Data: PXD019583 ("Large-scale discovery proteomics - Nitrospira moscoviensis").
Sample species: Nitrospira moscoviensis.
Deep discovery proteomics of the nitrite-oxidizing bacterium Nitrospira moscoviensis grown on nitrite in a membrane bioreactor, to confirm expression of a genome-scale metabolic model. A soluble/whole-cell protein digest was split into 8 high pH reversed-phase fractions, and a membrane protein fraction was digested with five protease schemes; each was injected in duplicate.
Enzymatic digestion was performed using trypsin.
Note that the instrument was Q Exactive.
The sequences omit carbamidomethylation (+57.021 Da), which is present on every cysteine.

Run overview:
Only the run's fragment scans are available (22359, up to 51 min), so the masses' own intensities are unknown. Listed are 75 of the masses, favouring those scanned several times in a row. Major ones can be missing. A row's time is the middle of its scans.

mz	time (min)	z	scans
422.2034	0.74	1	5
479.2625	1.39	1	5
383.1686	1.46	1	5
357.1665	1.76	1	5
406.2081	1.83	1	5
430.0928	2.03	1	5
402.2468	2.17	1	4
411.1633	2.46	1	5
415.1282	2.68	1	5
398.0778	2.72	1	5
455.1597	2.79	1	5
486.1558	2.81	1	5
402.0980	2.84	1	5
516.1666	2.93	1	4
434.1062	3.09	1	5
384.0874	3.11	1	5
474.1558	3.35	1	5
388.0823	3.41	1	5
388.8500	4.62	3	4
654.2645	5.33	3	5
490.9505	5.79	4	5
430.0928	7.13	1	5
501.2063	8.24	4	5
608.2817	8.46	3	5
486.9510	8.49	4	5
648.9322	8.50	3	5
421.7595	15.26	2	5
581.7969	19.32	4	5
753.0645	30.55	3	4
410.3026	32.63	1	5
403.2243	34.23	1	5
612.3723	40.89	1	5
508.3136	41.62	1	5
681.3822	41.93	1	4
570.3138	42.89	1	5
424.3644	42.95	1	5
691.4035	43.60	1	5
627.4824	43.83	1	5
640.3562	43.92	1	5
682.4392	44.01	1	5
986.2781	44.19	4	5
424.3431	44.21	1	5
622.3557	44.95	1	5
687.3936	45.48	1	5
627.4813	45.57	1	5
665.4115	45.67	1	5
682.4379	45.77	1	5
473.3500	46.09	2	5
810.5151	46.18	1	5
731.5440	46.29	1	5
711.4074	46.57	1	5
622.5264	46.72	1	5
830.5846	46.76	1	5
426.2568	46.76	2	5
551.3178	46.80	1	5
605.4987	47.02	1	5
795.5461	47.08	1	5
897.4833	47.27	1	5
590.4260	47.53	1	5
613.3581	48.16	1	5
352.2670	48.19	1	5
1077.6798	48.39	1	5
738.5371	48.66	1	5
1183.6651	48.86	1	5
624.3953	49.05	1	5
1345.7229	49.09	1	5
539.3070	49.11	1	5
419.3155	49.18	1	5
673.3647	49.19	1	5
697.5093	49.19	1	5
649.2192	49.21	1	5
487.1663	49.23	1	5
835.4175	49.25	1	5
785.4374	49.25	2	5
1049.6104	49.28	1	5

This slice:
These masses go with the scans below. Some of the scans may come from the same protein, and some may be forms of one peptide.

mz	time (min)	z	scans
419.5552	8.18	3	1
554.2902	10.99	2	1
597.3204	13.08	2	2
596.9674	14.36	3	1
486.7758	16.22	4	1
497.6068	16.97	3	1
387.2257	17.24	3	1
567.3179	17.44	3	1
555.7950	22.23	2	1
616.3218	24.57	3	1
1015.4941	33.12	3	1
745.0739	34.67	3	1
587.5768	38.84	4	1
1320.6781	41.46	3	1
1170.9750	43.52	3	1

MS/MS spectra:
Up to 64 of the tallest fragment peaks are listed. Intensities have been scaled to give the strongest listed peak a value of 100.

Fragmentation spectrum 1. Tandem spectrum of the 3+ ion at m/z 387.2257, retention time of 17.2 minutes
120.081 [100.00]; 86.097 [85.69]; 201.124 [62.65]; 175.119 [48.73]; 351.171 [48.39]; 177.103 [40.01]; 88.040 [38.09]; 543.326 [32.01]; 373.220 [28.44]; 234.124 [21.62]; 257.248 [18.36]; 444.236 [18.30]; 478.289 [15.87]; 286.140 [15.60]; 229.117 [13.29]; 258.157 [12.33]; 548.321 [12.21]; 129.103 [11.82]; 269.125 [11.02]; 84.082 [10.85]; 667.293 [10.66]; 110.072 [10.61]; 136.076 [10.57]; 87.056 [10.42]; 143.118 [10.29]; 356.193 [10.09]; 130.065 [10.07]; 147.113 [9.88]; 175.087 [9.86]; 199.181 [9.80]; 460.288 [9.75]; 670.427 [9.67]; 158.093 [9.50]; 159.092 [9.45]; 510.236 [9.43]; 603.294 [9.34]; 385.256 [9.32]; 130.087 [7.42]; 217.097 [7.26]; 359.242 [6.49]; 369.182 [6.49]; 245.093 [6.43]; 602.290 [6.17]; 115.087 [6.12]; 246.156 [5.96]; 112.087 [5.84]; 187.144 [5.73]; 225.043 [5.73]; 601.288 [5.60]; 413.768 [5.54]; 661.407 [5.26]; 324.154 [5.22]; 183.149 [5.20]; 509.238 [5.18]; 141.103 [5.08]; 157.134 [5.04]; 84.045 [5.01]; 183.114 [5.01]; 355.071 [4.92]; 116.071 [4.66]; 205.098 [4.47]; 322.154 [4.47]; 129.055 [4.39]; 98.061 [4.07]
Matched peaks: 84.045 immonium E-H2O; 86.097 immonium L/I; 112.087 immonium R-NH3; 120.081 immonium F; 158.093 y1-NH3; 175.119 y1; 177.103 a2; 205.098 b2; 246.156 y2; 359.242 y3; 413.768 y7++; 460.288 y4; 478.289 y8++; 670.427 y6
Peptide call: GFERPLTLAR (0.99)

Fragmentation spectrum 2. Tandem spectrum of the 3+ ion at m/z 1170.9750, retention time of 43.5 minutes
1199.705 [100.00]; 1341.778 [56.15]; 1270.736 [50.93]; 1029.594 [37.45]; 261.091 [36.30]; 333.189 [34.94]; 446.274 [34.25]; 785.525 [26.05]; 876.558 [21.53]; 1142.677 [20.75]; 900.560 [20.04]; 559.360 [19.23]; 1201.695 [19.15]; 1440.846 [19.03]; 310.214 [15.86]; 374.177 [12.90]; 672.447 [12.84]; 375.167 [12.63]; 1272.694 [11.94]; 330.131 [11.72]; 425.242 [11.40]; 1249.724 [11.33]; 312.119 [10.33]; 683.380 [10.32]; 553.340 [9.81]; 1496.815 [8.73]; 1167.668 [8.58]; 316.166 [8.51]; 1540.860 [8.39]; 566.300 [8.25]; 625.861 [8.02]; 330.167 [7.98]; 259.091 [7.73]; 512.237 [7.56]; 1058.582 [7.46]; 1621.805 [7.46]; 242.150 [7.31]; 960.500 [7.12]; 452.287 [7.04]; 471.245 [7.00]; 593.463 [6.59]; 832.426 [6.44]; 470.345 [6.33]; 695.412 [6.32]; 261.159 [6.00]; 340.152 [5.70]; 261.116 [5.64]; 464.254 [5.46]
Matched peaks: 242.150 IQ internal; 259.091 EE internal; 261.091 b2; 310.214 PLV internal; 312.119 EEA-H2O internal; 316.166 y3-NH3; 330.131 EEA internal; 330.167 TVE internal; 333.189 y3; 374.177 b3; 425.242 PLVD internal; 446.274 y4; 452.287 PLIQ internal; 471.245 IEDI internal; 553.340 PLVDK internal; 559.360 y5; 566.300 b5-H2O; 672.447 y6; 683.380 b6; 785.525 y7; 900.560 y8; 1029.594 y9; 1058.582 y20-NH3++; 1142.677 y10; 1199.705 y11; 1249.724 b11; 1270.736 y12; 1341.778 y13; 1440.846 y14; 1540.860 b13
Peptide call: EMLPLVDKPLIQYTVEEAVAAGIEDIIIITGR via the M+1 peak (0.70); EMLPLVDKPLIQ(+0.98)YTVEEAVAAGIEDIIIITGR (0.30)
A deamidated peptide is hard to tell from a heavier isotope of the unmodified one.

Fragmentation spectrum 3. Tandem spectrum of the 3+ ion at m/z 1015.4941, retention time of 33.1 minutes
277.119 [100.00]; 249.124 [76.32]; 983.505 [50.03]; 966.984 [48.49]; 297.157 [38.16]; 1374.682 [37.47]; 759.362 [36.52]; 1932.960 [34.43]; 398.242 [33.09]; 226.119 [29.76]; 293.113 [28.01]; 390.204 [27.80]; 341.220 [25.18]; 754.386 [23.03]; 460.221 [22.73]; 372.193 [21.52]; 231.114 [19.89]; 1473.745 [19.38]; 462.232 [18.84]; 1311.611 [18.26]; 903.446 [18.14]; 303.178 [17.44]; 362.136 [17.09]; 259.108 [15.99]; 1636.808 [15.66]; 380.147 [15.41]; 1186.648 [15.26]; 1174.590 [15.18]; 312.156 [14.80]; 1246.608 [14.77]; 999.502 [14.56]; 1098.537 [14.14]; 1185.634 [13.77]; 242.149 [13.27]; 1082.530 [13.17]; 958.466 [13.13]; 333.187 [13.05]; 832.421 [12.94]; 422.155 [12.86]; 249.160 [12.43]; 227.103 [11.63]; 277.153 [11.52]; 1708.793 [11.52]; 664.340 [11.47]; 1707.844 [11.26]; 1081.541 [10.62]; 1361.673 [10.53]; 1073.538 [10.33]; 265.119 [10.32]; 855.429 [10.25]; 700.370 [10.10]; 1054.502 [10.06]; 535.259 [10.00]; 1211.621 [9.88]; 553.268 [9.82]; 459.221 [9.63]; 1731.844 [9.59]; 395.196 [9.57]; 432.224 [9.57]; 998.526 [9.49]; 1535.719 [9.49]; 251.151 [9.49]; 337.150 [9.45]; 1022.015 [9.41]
Matched peaks: 226.119 PQ internal; 227.103 Q(+0.98)P internal; 249.124 a2; 249.160 IY-CO internal; 259.108 b2-H2O; 265.119 YE-CO internal; 277.119 b2; 277.153 IY internal; 293.113 YE internal; 297.157 PQA internal; 341.220 y3; 362.136 YES-H2O internal; 372.193 b3-H2O; 380.147 YES internal; 390.204 b3; 398.242 y4; 460.221 PQAY internal; 462.232 QAYV internal; 535.259 b4-H2O; 553.268 b4; 664.340 y6; 958.466 y16-NH3++; 966.984 y16++; 983.505 y8; 1098.537 y9; 1211.621 y10; 1246.608 y21++; 1374.682 y11; 1473.745 y12; 1636.808 y13; 1707.844 y14; 1932.960 y16
Peptide call: EFIYESLTQ(+0.98)PQAYVYLDYRHEGPPK (0.40); EFIYESLTQPQAYVYLDYRHEGPPK via the M+1 peak (0.15)
A deamidated peptide is hard to tell from a heavier isotope of the unmodified one.

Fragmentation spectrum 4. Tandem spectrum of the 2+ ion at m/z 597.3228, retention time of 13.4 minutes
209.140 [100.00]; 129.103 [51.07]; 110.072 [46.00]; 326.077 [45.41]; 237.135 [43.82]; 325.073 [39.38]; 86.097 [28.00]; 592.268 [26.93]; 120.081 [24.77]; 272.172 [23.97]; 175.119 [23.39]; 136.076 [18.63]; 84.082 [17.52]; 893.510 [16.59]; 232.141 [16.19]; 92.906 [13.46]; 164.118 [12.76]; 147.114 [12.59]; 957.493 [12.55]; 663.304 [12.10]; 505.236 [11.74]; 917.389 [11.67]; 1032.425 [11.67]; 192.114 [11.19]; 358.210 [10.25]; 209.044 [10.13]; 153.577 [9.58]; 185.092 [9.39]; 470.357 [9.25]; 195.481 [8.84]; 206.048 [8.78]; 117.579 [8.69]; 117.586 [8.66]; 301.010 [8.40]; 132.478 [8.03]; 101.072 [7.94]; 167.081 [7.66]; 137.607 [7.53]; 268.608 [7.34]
Matched peaks: 84.082 immonium K-NH3; 86.097 immonium L/I; 110.072 immonium H; 129.103 y1-H2O; 147.114 y1; 209.140 a2; 237.135 b2; 358.210 y3; 893.510 y8-CH4SO; 957.493 y8
Peptide call: HVPLM(+15.99)ELNPK (0.90)

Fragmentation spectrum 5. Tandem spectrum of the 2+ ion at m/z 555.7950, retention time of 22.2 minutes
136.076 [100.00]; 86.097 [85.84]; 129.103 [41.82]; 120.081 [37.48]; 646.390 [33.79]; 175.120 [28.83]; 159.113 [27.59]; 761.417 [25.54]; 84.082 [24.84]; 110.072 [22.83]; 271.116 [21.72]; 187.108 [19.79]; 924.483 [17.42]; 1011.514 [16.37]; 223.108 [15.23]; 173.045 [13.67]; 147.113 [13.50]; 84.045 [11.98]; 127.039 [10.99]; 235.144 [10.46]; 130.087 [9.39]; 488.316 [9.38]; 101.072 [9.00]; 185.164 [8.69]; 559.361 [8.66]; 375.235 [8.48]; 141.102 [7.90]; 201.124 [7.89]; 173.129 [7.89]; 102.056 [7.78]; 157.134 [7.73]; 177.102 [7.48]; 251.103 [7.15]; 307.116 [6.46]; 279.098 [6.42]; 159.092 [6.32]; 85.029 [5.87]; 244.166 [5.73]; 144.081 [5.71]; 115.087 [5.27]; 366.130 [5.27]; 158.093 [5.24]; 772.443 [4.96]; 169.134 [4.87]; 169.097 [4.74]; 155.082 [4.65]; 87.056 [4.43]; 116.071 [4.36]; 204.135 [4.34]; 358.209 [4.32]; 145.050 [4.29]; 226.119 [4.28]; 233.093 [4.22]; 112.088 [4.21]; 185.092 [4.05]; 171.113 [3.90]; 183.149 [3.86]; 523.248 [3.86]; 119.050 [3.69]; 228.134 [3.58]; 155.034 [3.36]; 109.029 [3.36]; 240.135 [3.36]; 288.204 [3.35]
Matched peaks: 86.097 immonium L/I; 112.088 immonium R-NH3; 136.076 immonium Y; 158.093 y1-NH3; 159.113 a2; 169.097 b2-H2O; 173.129 LS-CO internal; 175.120 y1; 187.108 b2; 201.124 LS internal; 223.108 SY-CO internal; 233.093 SY-H2O internal; 251.103 SY internal; 279.098 YD internal; 288.204 y2; 358.209 y3-NH3; 366.130 SYD internal; 375.235 y3; 488.316 y4; 559.361 y5; 646.390 y6; 761.417 y7; 924.483 y8; 1011.514 y9
Peptide call: VSYDSALSLR (0.99)

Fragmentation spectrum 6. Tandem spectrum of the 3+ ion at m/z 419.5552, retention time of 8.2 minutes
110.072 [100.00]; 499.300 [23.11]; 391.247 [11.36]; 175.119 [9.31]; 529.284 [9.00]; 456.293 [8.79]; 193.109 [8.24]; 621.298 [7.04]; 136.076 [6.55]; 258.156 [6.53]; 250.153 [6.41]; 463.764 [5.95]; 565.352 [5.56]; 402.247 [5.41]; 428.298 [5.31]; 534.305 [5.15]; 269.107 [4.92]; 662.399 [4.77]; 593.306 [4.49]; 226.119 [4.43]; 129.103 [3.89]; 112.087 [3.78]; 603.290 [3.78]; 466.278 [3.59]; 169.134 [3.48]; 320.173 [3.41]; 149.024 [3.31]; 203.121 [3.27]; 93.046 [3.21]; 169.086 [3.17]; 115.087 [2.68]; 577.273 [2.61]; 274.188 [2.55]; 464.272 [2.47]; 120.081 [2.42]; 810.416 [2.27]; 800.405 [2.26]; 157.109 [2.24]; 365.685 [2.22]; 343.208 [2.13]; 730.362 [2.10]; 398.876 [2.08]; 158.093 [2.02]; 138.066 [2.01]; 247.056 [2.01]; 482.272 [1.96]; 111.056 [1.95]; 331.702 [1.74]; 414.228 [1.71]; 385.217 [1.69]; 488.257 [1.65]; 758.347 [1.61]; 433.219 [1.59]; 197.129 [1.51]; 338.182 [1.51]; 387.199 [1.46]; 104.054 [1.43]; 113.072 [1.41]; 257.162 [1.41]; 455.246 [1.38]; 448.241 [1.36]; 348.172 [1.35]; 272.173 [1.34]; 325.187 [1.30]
Matched peaks: 110.072 immonium H; 112.087 immonium R-NH3; 120.081 immonium F; 157.109 y1-H2O; 158.093 y1-NH3; 175.119 y1; 226.119 PQ internal; 250.153 y4++; 257.162 y2-NH3; 274.188 y2; 325.187 PQV internal; 385.217 y3-NH3; 402.247 y3; 433.219 b3; 482.272 y4-NH3; 499.300 y4; 593.306 a5; 603.290 b5-H2O; 621.298 b5
Peptide call: RFESTHPQVR (0.99)

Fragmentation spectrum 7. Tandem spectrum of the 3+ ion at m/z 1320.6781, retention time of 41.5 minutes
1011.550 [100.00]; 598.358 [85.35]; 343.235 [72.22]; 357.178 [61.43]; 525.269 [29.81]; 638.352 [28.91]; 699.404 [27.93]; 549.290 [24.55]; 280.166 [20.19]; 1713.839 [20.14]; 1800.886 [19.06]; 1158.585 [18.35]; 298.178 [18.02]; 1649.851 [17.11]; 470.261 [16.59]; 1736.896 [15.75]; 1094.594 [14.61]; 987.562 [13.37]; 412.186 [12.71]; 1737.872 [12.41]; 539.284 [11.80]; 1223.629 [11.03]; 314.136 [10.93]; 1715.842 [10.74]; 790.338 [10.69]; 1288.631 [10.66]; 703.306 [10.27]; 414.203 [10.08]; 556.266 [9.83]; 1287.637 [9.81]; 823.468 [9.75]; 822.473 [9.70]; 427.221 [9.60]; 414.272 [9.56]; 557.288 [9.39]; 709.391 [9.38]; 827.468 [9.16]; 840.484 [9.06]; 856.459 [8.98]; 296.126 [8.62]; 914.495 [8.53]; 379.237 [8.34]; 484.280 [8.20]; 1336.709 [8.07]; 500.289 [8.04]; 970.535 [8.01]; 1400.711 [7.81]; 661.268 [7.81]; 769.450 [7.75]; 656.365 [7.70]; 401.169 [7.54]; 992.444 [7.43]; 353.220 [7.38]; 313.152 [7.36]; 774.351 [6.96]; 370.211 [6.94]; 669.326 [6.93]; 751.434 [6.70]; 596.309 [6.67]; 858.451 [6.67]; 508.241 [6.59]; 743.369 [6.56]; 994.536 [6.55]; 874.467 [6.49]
Matched peaks: 280.166 PIS-H2O internal; 296.126 PSE-H2O internal; 298.178 PIS internal; 313.152 PSQ internal; 314.136 PSE internal; 343.235 y3; 357.178 b3; 370.211 LQQ internal; 401.169 SPSE internal; 414.203 PSQT internal; 414.272 y4; 427.221 EPIS internal; 470.261 b4; 484.280 y5-NH3; 539.284 b5-H2O; 556.266 PSELE internal; 557.288 b5; 598.358 y6; 638.352 b6-H2O; 656.365 b6; 699.404 y7; 751.434 b7-H2O; 769.450 b7; 822.473 b8-H2O; 823.468 b8-NH3; 827.468 y8; 840.484 b8; 914.495 y9; 970.535 b9-NH3; 987.562 b9; 994.536 y10-NH3; 1011.550 y10; 1094.594 y11-CH4SO; 1158.585 y11; 1223.629 y12-CH4SO; 1287.637 y12; 1288.631 y12 13C; 1336.709 y13-CH4SO; 1400.711 y13; 1649.851 y16-CH4SO; 1713.839 y16; 1800.886 y17
Peptide call: NEILSVIAFLQQMSGEPISVSPSELEM(+15.99)PSQTPSAPVK via the M+3 peak (0.95)

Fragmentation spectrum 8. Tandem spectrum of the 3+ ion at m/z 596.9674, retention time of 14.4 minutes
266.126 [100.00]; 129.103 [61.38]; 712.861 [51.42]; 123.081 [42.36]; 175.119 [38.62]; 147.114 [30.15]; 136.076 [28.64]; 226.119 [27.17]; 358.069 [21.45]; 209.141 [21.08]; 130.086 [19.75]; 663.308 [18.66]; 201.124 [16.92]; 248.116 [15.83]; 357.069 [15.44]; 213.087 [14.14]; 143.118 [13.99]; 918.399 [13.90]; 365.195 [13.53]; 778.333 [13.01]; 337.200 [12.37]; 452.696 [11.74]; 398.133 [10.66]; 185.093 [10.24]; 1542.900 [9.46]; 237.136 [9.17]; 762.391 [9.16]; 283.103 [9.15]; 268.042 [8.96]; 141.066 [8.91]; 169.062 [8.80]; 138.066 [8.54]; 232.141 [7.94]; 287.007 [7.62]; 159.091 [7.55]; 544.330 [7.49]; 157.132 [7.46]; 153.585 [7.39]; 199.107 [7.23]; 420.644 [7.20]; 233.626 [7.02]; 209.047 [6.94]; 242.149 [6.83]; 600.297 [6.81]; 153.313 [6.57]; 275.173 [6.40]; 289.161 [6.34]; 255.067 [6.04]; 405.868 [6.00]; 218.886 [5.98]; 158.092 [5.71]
Matched peaks: 158.092 y1-NH3; 159.091 immonium W; 175.119 y1; 248.116 b3-H2O; 266.126 b3; 289.161 y2; 337.200 a4; 365.195 b4; 544.330 y4; 600.297 y9++; 712.861 y11++; 762.391 y12++
Peptide call: AGHVPQWEQPDRVNR (0.90)

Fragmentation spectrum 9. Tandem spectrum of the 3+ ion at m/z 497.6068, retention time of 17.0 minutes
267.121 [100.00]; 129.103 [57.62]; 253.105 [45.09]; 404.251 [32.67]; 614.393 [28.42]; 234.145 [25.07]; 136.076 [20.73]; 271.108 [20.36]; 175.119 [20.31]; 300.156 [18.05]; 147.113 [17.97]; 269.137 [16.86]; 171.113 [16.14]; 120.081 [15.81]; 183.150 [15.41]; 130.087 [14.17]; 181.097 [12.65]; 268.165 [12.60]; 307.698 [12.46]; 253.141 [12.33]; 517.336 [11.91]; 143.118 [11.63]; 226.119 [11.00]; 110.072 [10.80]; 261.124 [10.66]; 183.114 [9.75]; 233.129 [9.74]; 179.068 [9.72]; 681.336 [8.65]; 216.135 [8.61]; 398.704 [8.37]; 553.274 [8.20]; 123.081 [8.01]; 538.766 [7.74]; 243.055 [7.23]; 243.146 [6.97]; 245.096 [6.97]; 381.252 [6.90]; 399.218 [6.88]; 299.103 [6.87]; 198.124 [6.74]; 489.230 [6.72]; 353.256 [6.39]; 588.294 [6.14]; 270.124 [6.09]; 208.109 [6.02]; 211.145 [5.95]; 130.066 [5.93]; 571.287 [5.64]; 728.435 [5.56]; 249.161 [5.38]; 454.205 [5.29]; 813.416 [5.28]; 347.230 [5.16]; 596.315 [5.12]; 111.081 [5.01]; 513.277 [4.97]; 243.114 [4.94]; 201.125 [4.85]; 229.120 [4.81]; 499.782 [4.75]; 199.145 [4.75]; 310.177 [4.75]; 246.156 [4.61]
Matched peaks: 129.103 y1-H2O; 130.087 y1-NH3; 136.076 immonium Y; 147.113 y1; 181.097 b2-CH4SO; 216.135 y2-H2O; 234.145 y2; 245.096 b2; 268.165 PIG internal; 307.698 y6++; 347.230 y3; 381.252 PIGL internal; 404.251 y4; 517.336 y5; 571.287 b5-CH4SO; 614.393 y6; 728.435 y7
Peptide call: M(+15.99)PYINKNPIGLSK (0.99)

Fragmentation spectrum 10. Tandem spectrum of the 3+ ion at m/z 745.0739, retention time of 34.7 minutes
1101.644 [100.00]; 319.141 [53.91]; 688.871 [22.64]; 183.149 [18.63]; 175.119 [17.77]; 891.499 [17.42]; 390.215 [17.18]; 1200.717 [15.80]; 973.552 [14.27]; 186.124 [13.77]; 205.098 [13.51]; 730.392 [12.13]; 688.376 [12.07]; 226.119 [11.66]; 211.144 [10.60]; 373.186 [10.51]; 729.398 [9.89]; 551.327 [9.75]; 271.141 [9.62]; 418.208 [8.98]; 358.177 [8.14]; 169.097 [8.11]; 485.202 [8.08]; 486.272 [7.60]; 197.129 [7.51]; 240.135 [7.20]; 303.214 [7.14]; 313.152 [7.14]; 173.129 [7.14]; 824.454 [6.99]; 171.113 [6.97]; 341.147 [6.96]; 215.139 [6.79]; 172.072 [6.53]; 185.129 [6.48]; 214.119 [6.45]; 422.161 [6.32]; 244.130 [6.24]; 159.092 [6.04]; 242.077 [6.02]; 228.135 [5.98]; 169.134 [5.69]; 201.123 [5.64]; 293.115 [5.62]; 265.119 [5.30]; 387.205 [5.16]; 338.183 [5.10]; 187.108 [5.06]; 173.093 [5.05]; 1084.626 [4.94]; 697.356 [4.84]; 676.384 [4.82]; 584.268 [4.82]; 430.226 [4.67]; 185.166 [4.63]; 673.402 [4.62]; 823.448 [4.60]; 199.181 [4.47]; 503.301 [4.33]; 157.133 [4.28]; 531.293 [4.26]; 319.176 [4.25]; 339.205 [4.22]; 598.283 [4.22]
Matched peaks: 205.098 b2; 226.119 GSV-H2O internal; 244.130 GSV internal; 271.141 GNV internal; 303.214 y2; 319.141 b3; 390.215 a4; 418.208 b4; 503.301 a5; 531.293 b5; 551.327 y9++; 673.402 y5; 823.448 y15++; 891.499 y7; 1084.626 y9-NH3; 1101.644 y9; 1200.717 y10
Peptide call: FGNVLGSN(+0.98)GSVVPLFAEQIRK (0.90)

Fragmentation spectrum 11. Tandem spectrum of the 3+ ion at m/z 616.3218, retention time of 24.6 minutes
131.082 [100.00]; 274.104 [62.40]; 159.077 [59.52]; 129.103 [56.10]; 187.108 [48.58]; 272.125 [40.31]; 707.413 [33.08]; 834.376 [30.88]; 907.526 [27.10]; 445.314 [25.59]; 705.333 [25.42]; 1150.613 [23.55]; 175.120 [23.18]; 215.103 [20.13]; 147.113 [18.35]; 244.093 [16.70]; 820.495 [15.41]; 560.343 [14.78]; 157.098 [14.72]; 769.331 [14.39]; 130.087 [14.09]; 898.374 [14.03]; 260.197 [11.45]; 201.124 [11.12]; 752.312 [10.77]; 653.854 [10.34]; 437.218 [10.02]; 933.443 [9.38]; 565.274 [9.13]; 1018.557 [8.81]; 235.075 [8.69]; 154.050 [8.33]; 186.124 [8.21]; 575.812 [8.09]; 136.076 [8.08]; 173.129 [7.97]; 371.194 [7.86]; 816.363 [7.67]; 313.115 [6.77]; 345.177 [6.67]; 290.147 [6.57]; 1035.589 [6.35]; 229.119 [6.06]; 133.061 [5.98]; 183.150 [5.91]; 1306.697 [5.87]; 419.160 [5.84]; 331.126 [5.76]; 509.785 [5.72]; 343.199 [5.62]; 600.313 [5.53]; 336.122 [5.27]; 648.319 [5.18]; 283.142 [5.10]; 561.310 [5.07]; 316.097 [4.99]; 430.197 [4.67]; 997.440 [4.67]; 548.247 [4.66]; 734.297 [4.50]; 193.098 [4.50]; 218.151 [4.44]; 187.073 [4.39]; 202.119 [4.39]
Matched peaks: none
Peptide call: unknown
Some peaks fit a peptide that may have been co-isolated: SM(+15.99)TTSLDVVEGM(+15.99)QFDR, 3+, precursor 616.61. Ions: 175.120 y1; 235.075 b2; 290.147 y2; 336.122 b3; 565.274 y4; 752.312 b7; 769.331 y6; 898.374 y7; 997.440 y8

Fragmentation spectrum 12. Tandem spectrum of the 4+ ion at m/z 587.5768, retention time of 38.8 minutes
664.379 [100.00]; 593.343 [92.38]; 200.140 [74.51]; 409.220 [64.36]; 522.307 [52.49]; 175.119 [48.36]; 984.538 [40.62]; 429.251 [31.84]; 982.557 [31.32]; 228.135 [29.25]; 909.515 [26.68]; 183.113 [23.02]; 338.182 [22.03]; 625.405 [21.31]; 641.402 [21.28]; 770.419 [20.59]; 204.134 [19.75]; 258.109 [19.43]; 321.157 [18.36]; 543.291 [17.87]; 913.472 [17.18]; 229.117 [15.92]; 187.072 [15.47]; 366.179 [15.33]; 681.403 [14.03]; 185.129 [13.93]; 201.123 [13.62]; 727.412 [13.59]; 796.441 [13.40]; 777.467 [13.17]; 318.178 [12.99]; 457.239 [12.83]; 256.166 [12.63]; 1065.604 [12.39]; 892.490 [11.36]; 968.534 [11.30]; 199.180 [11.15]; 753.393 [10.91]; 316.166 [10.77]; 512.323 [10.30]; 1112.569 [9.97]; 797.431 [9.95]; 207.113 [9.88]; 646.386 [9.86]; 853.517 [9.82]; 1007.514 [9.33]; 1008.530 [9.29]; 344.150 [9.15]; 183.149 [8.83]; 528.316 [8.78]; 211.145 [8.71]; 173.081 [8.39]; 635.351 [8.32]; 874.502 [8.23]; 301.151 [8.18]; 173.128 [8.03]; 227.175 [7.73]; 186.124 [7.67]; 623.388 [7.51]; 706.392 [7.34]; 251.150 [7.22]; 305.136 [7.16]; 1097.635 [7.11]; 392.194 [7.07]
Matched peaks: 186.124 y2-H2O; 200.140 a2; 204.134 y2; 228.135 b2; 256.166 IAA internal; 258.109 AAD internal; 301.151 y3-NH3; 318.178 y3; 366.179 LDH internal; 664.379 y6-NH3; 681.403 y6; 753.393 b7-NH3; 770.419 b7; 796.441 y7; 892.490 y8-NH3; 909.515 y8; 1065.604 y10
Peptide call: NLTGRLDIAADAAGVLDHLLNGK (0.90)

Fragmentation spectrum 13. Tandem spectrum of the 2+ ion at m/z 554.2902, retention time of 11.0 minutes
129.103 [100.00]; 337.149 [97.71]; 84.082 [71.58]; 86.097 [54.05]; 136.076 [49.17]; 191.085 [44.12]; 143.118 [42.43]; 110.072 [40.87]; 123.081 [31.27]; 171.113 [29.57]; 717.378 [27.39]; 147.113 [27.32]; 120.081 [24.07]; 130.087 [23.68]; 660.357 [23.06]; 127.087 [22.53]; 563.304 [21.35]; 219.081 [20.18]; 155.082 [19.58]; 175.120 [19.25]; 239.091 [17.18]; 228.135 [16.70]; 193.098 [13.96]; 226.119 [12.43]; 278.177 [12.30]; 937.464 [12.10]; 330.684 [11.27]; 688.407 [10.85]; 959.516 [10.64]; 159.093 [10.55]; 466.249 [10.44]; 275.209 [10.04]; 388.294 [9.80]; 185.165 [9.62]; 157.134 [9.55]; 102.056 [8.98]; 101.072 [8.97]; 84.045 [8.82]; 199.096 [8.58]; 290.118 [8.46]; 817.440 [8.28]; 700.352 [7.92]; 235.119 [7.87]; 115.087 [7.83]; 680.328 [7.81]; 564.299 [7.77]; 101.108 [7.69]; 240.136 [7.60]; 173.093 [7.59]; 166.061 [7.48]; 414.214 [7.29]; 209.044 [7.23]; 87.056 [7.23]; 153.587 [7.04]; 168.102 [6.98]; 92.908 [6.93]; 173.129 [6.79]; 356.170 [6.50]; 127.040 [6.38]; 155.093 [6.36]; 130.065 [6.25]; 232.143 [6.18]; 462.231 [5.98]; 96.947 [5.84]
Matched peaks: 86.097 immonium L/I; 110.072 immonium H; 136.076 immonium Y; 143.118 a2; 171.113 b2; 175.120 y1; 228.135 b3; 232.143 y2; 330.684 y6++; 466.249 y4; 563.304 y5; 660.357 y6; 700.352 y7-NH3; 717.378 y7; 937.464 y9
Peptide call: GLGYGPPPHGR (0.99)

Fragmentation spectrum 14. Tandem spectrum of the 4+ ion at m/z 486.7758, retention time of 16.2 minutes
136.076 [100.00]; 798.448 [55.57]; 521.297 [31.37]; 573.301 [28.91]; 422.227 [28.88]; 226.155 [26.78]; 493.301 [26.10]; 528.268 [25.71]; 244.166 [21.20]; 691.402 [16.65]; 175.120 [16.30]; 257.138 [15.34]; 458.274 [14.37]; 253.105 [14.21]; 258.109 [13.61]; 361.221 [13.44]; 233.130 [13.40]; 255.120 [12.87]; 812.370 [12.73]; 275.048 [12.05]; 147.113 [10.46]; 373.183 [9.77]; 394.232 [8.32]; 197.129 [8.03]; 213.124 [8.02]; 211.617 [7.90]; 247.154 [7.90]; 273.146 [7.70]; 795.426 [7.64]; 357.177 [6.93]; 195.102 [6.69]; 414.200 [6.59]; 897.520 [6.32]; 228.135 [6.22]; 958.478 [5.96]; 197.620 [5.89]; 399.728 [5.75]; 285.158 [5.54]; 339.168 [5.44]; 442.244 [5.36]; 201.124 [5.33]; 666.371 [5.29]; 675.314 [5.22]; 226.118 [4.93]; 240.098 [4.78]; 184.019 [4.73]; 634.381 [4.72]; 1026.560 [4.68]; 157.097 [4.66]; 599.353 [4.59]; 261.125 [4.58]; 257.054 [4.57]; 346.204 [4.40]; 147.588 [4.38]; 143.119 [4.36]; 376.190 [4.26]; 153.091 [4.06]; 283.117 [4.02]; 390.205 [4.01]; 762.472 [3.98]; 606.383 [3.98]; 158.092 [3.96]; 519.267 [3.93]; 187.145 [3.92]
Matched peaks: 147.588 b2++; 158.092 y1-NH3; 175.120 y1; 211.617 b4++; 228.135 GAV internal; 285.158 GVQ internal; 339.168 VQE-H2O internal; 346.204 b7++; 357.177 VQE internal; 361.221 y3; 394.232 a4; 399.728 y7++; 414.200 GVQE internal; 422.227 b4; 493.301 a5; 521.297 b5; 573.301 y5; 606.383 a6; 634.381 b6; 691.402 b7; 798.448 y7; 897.520 y8; 1026.560 y9
Peptide call: RHGAVLGVQEVPKPDVSR (0.99)

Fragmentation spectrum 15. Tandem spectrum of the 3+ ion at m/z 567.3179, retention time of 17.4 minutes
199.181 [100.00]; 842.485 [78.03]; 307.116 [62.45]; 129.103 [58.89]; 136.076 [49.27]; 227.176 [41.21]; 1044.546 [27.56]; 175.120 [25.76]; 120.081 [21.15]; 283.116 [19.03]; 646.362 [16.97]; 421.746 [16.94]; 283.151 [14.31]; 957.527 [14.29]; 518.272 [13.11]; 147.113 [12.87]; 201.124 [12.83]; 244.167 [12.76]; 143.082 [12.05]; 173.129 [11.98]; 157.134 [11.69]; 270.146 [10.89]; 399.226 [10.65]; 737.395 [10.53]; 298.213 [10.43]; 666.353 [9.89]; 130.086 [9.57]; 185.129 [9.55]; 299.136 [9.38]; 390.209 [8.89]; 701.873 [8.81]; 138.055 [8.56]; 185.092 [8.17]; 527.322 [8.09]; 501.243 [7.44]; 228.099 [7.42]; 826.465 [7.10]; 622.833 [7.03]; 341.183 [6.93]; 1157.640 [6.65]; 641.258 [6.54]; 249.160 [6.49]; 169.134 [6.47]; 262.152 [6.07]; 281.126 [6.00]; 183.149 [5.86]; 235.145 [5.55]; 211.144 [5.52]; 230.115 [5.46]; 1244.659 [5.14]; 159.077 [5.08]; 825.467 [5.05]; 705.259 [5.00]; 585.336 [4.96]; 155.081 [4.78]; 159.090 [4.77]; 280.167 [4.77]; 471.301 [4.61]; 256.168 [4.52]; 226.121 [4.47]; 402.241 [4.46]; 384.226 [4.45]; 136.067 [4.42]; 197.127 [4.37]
Matched peaks: 143.082 AA internal; 157.134 LA-CO internal; 159.077 AS internal; 169.134 PV-CO internal; 173.129 SL-CO internal; 175.120 y1; 185.129 LA internal; 197.127 PV internal; 199.181 a2; 201.124 SL internal; 227.176 b2; 230.115 AAS internal; 256.168 LAA internal; 262.152 y2; 298.213 b3; 390.209 y3; 421.746 y7++; 501.243 y4-NH3; 518.272 y4; 622.833 y11++; 646.362 y5; 666.353 y12++; 701.873 y13++; 737.395 y14++; 825.467 y7-NH3; 842.485 y7; 957.527 y8; 1044.546 y9; 1157.640 y10; 1244.659 y11
Peptide call: ILAASSLSDPVKQQSR (0.99)

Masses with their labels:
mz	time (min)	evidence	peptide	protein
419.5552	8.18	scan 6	RFESTHPQVR	Putative Molybdate ABC transporter, periplasmic binding protein (A0A0K2GAG1)
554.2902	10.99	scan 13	GLGYGPPPHGR	Putative Molybdate ABC transporter, periplasmic binding protein (A0A0K2GAG1)
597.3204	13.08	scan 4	HVPLM(+15.99)ELNPK	epsC
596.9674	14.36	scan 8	AGHVPQWEQPDRVNR	Putative 2-hydroxy-6-ketonona-2,4-dienedioate hydrolase (A0A0K2G9B0)
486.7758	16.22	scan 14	RHGAVLGVQEVPKPDVSR	galU
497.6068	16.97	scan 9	M(+15.99)PYINKNPIGLSK	Putative Cytochrome c (A0A0K2G8I9)
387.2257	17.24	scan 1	GFERPLTLAR	Putative nickel insertion protein (A0A0K2G7U4)
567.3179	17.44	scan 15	ILAASSLSDPVKQQSR	Putative nickel insertion protein (A0A0K2G7U4)
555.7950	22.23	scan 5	VSYDSALSLR	Putative Molybdate ABC transporter, periplasmic binding protein (A0A0K2GAG1)
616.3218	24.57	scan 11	no label	-
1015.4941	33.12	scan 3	EFIYESLTQ(+0.98)PQAYVYLDYRHEGPPK (only a guess)	Putative Cytochrome c (A0A0K2G8I9), if the peptide is right
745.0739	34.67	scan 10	FGNVLGSN(+0.98)GSVVPLFAEQIRK	epsC
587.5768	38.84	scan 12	NLTGRLDIAADAAGVLDHLLNGK	Putative Molybdate ABC transporter, periplasmic binding protein (A0A0K2GAG1)
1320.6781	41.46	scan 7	NEILSVIAFLQQMSGEPISVSPSELEM(+15.99)PSQTPSAPVK via the M+3 peak	Putative Cytochrome c (A0A0K2G8I9)
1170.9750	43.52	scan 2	EMLPLVDKPLIQYTVEEAVAAGIEDIIIITGR via the M+1 peak (uncertain)	galU

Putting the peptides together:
- Scans 1 and 15: 2 peptides of Putative nickel insertion protein (NITMOv2_0483, A0A0K2G7U4). These scans cover residues 68-77 and 81-96 of its 401 residues.
- Scans 2 and 14: 2 peptides of UTP--glucose-1-phosphate uridylyltransferase (galU, A0A0K2GG59). These scans cover residues 29-60 and 153-170 of its 297 residues.
- Scans 4 and 10: 2 peptides of Putative polysaccharide biosynthesis protein EpsC (epsC, A0A0K2GFY8). These scans cover residues 386-395 and 462-482 of its 633 residues.
- Scans 5, 6, 12 and 13: 4 peptides of Putative Molybdate ABC transporter, periplasmic binding protein (NITMOv2_1526, A0A0K2GAG1). These scans cover residues 65-74, 77-86, 190-212 and 278-288 of its 294 residues.
- Scans 7 and 9: 2 peptides of Putative Cytochrome c (NITMOv2_0738, A0A0K2G8I9). These scans cover residues 145-194 of its 207 residues. Scan 3 may belong here too.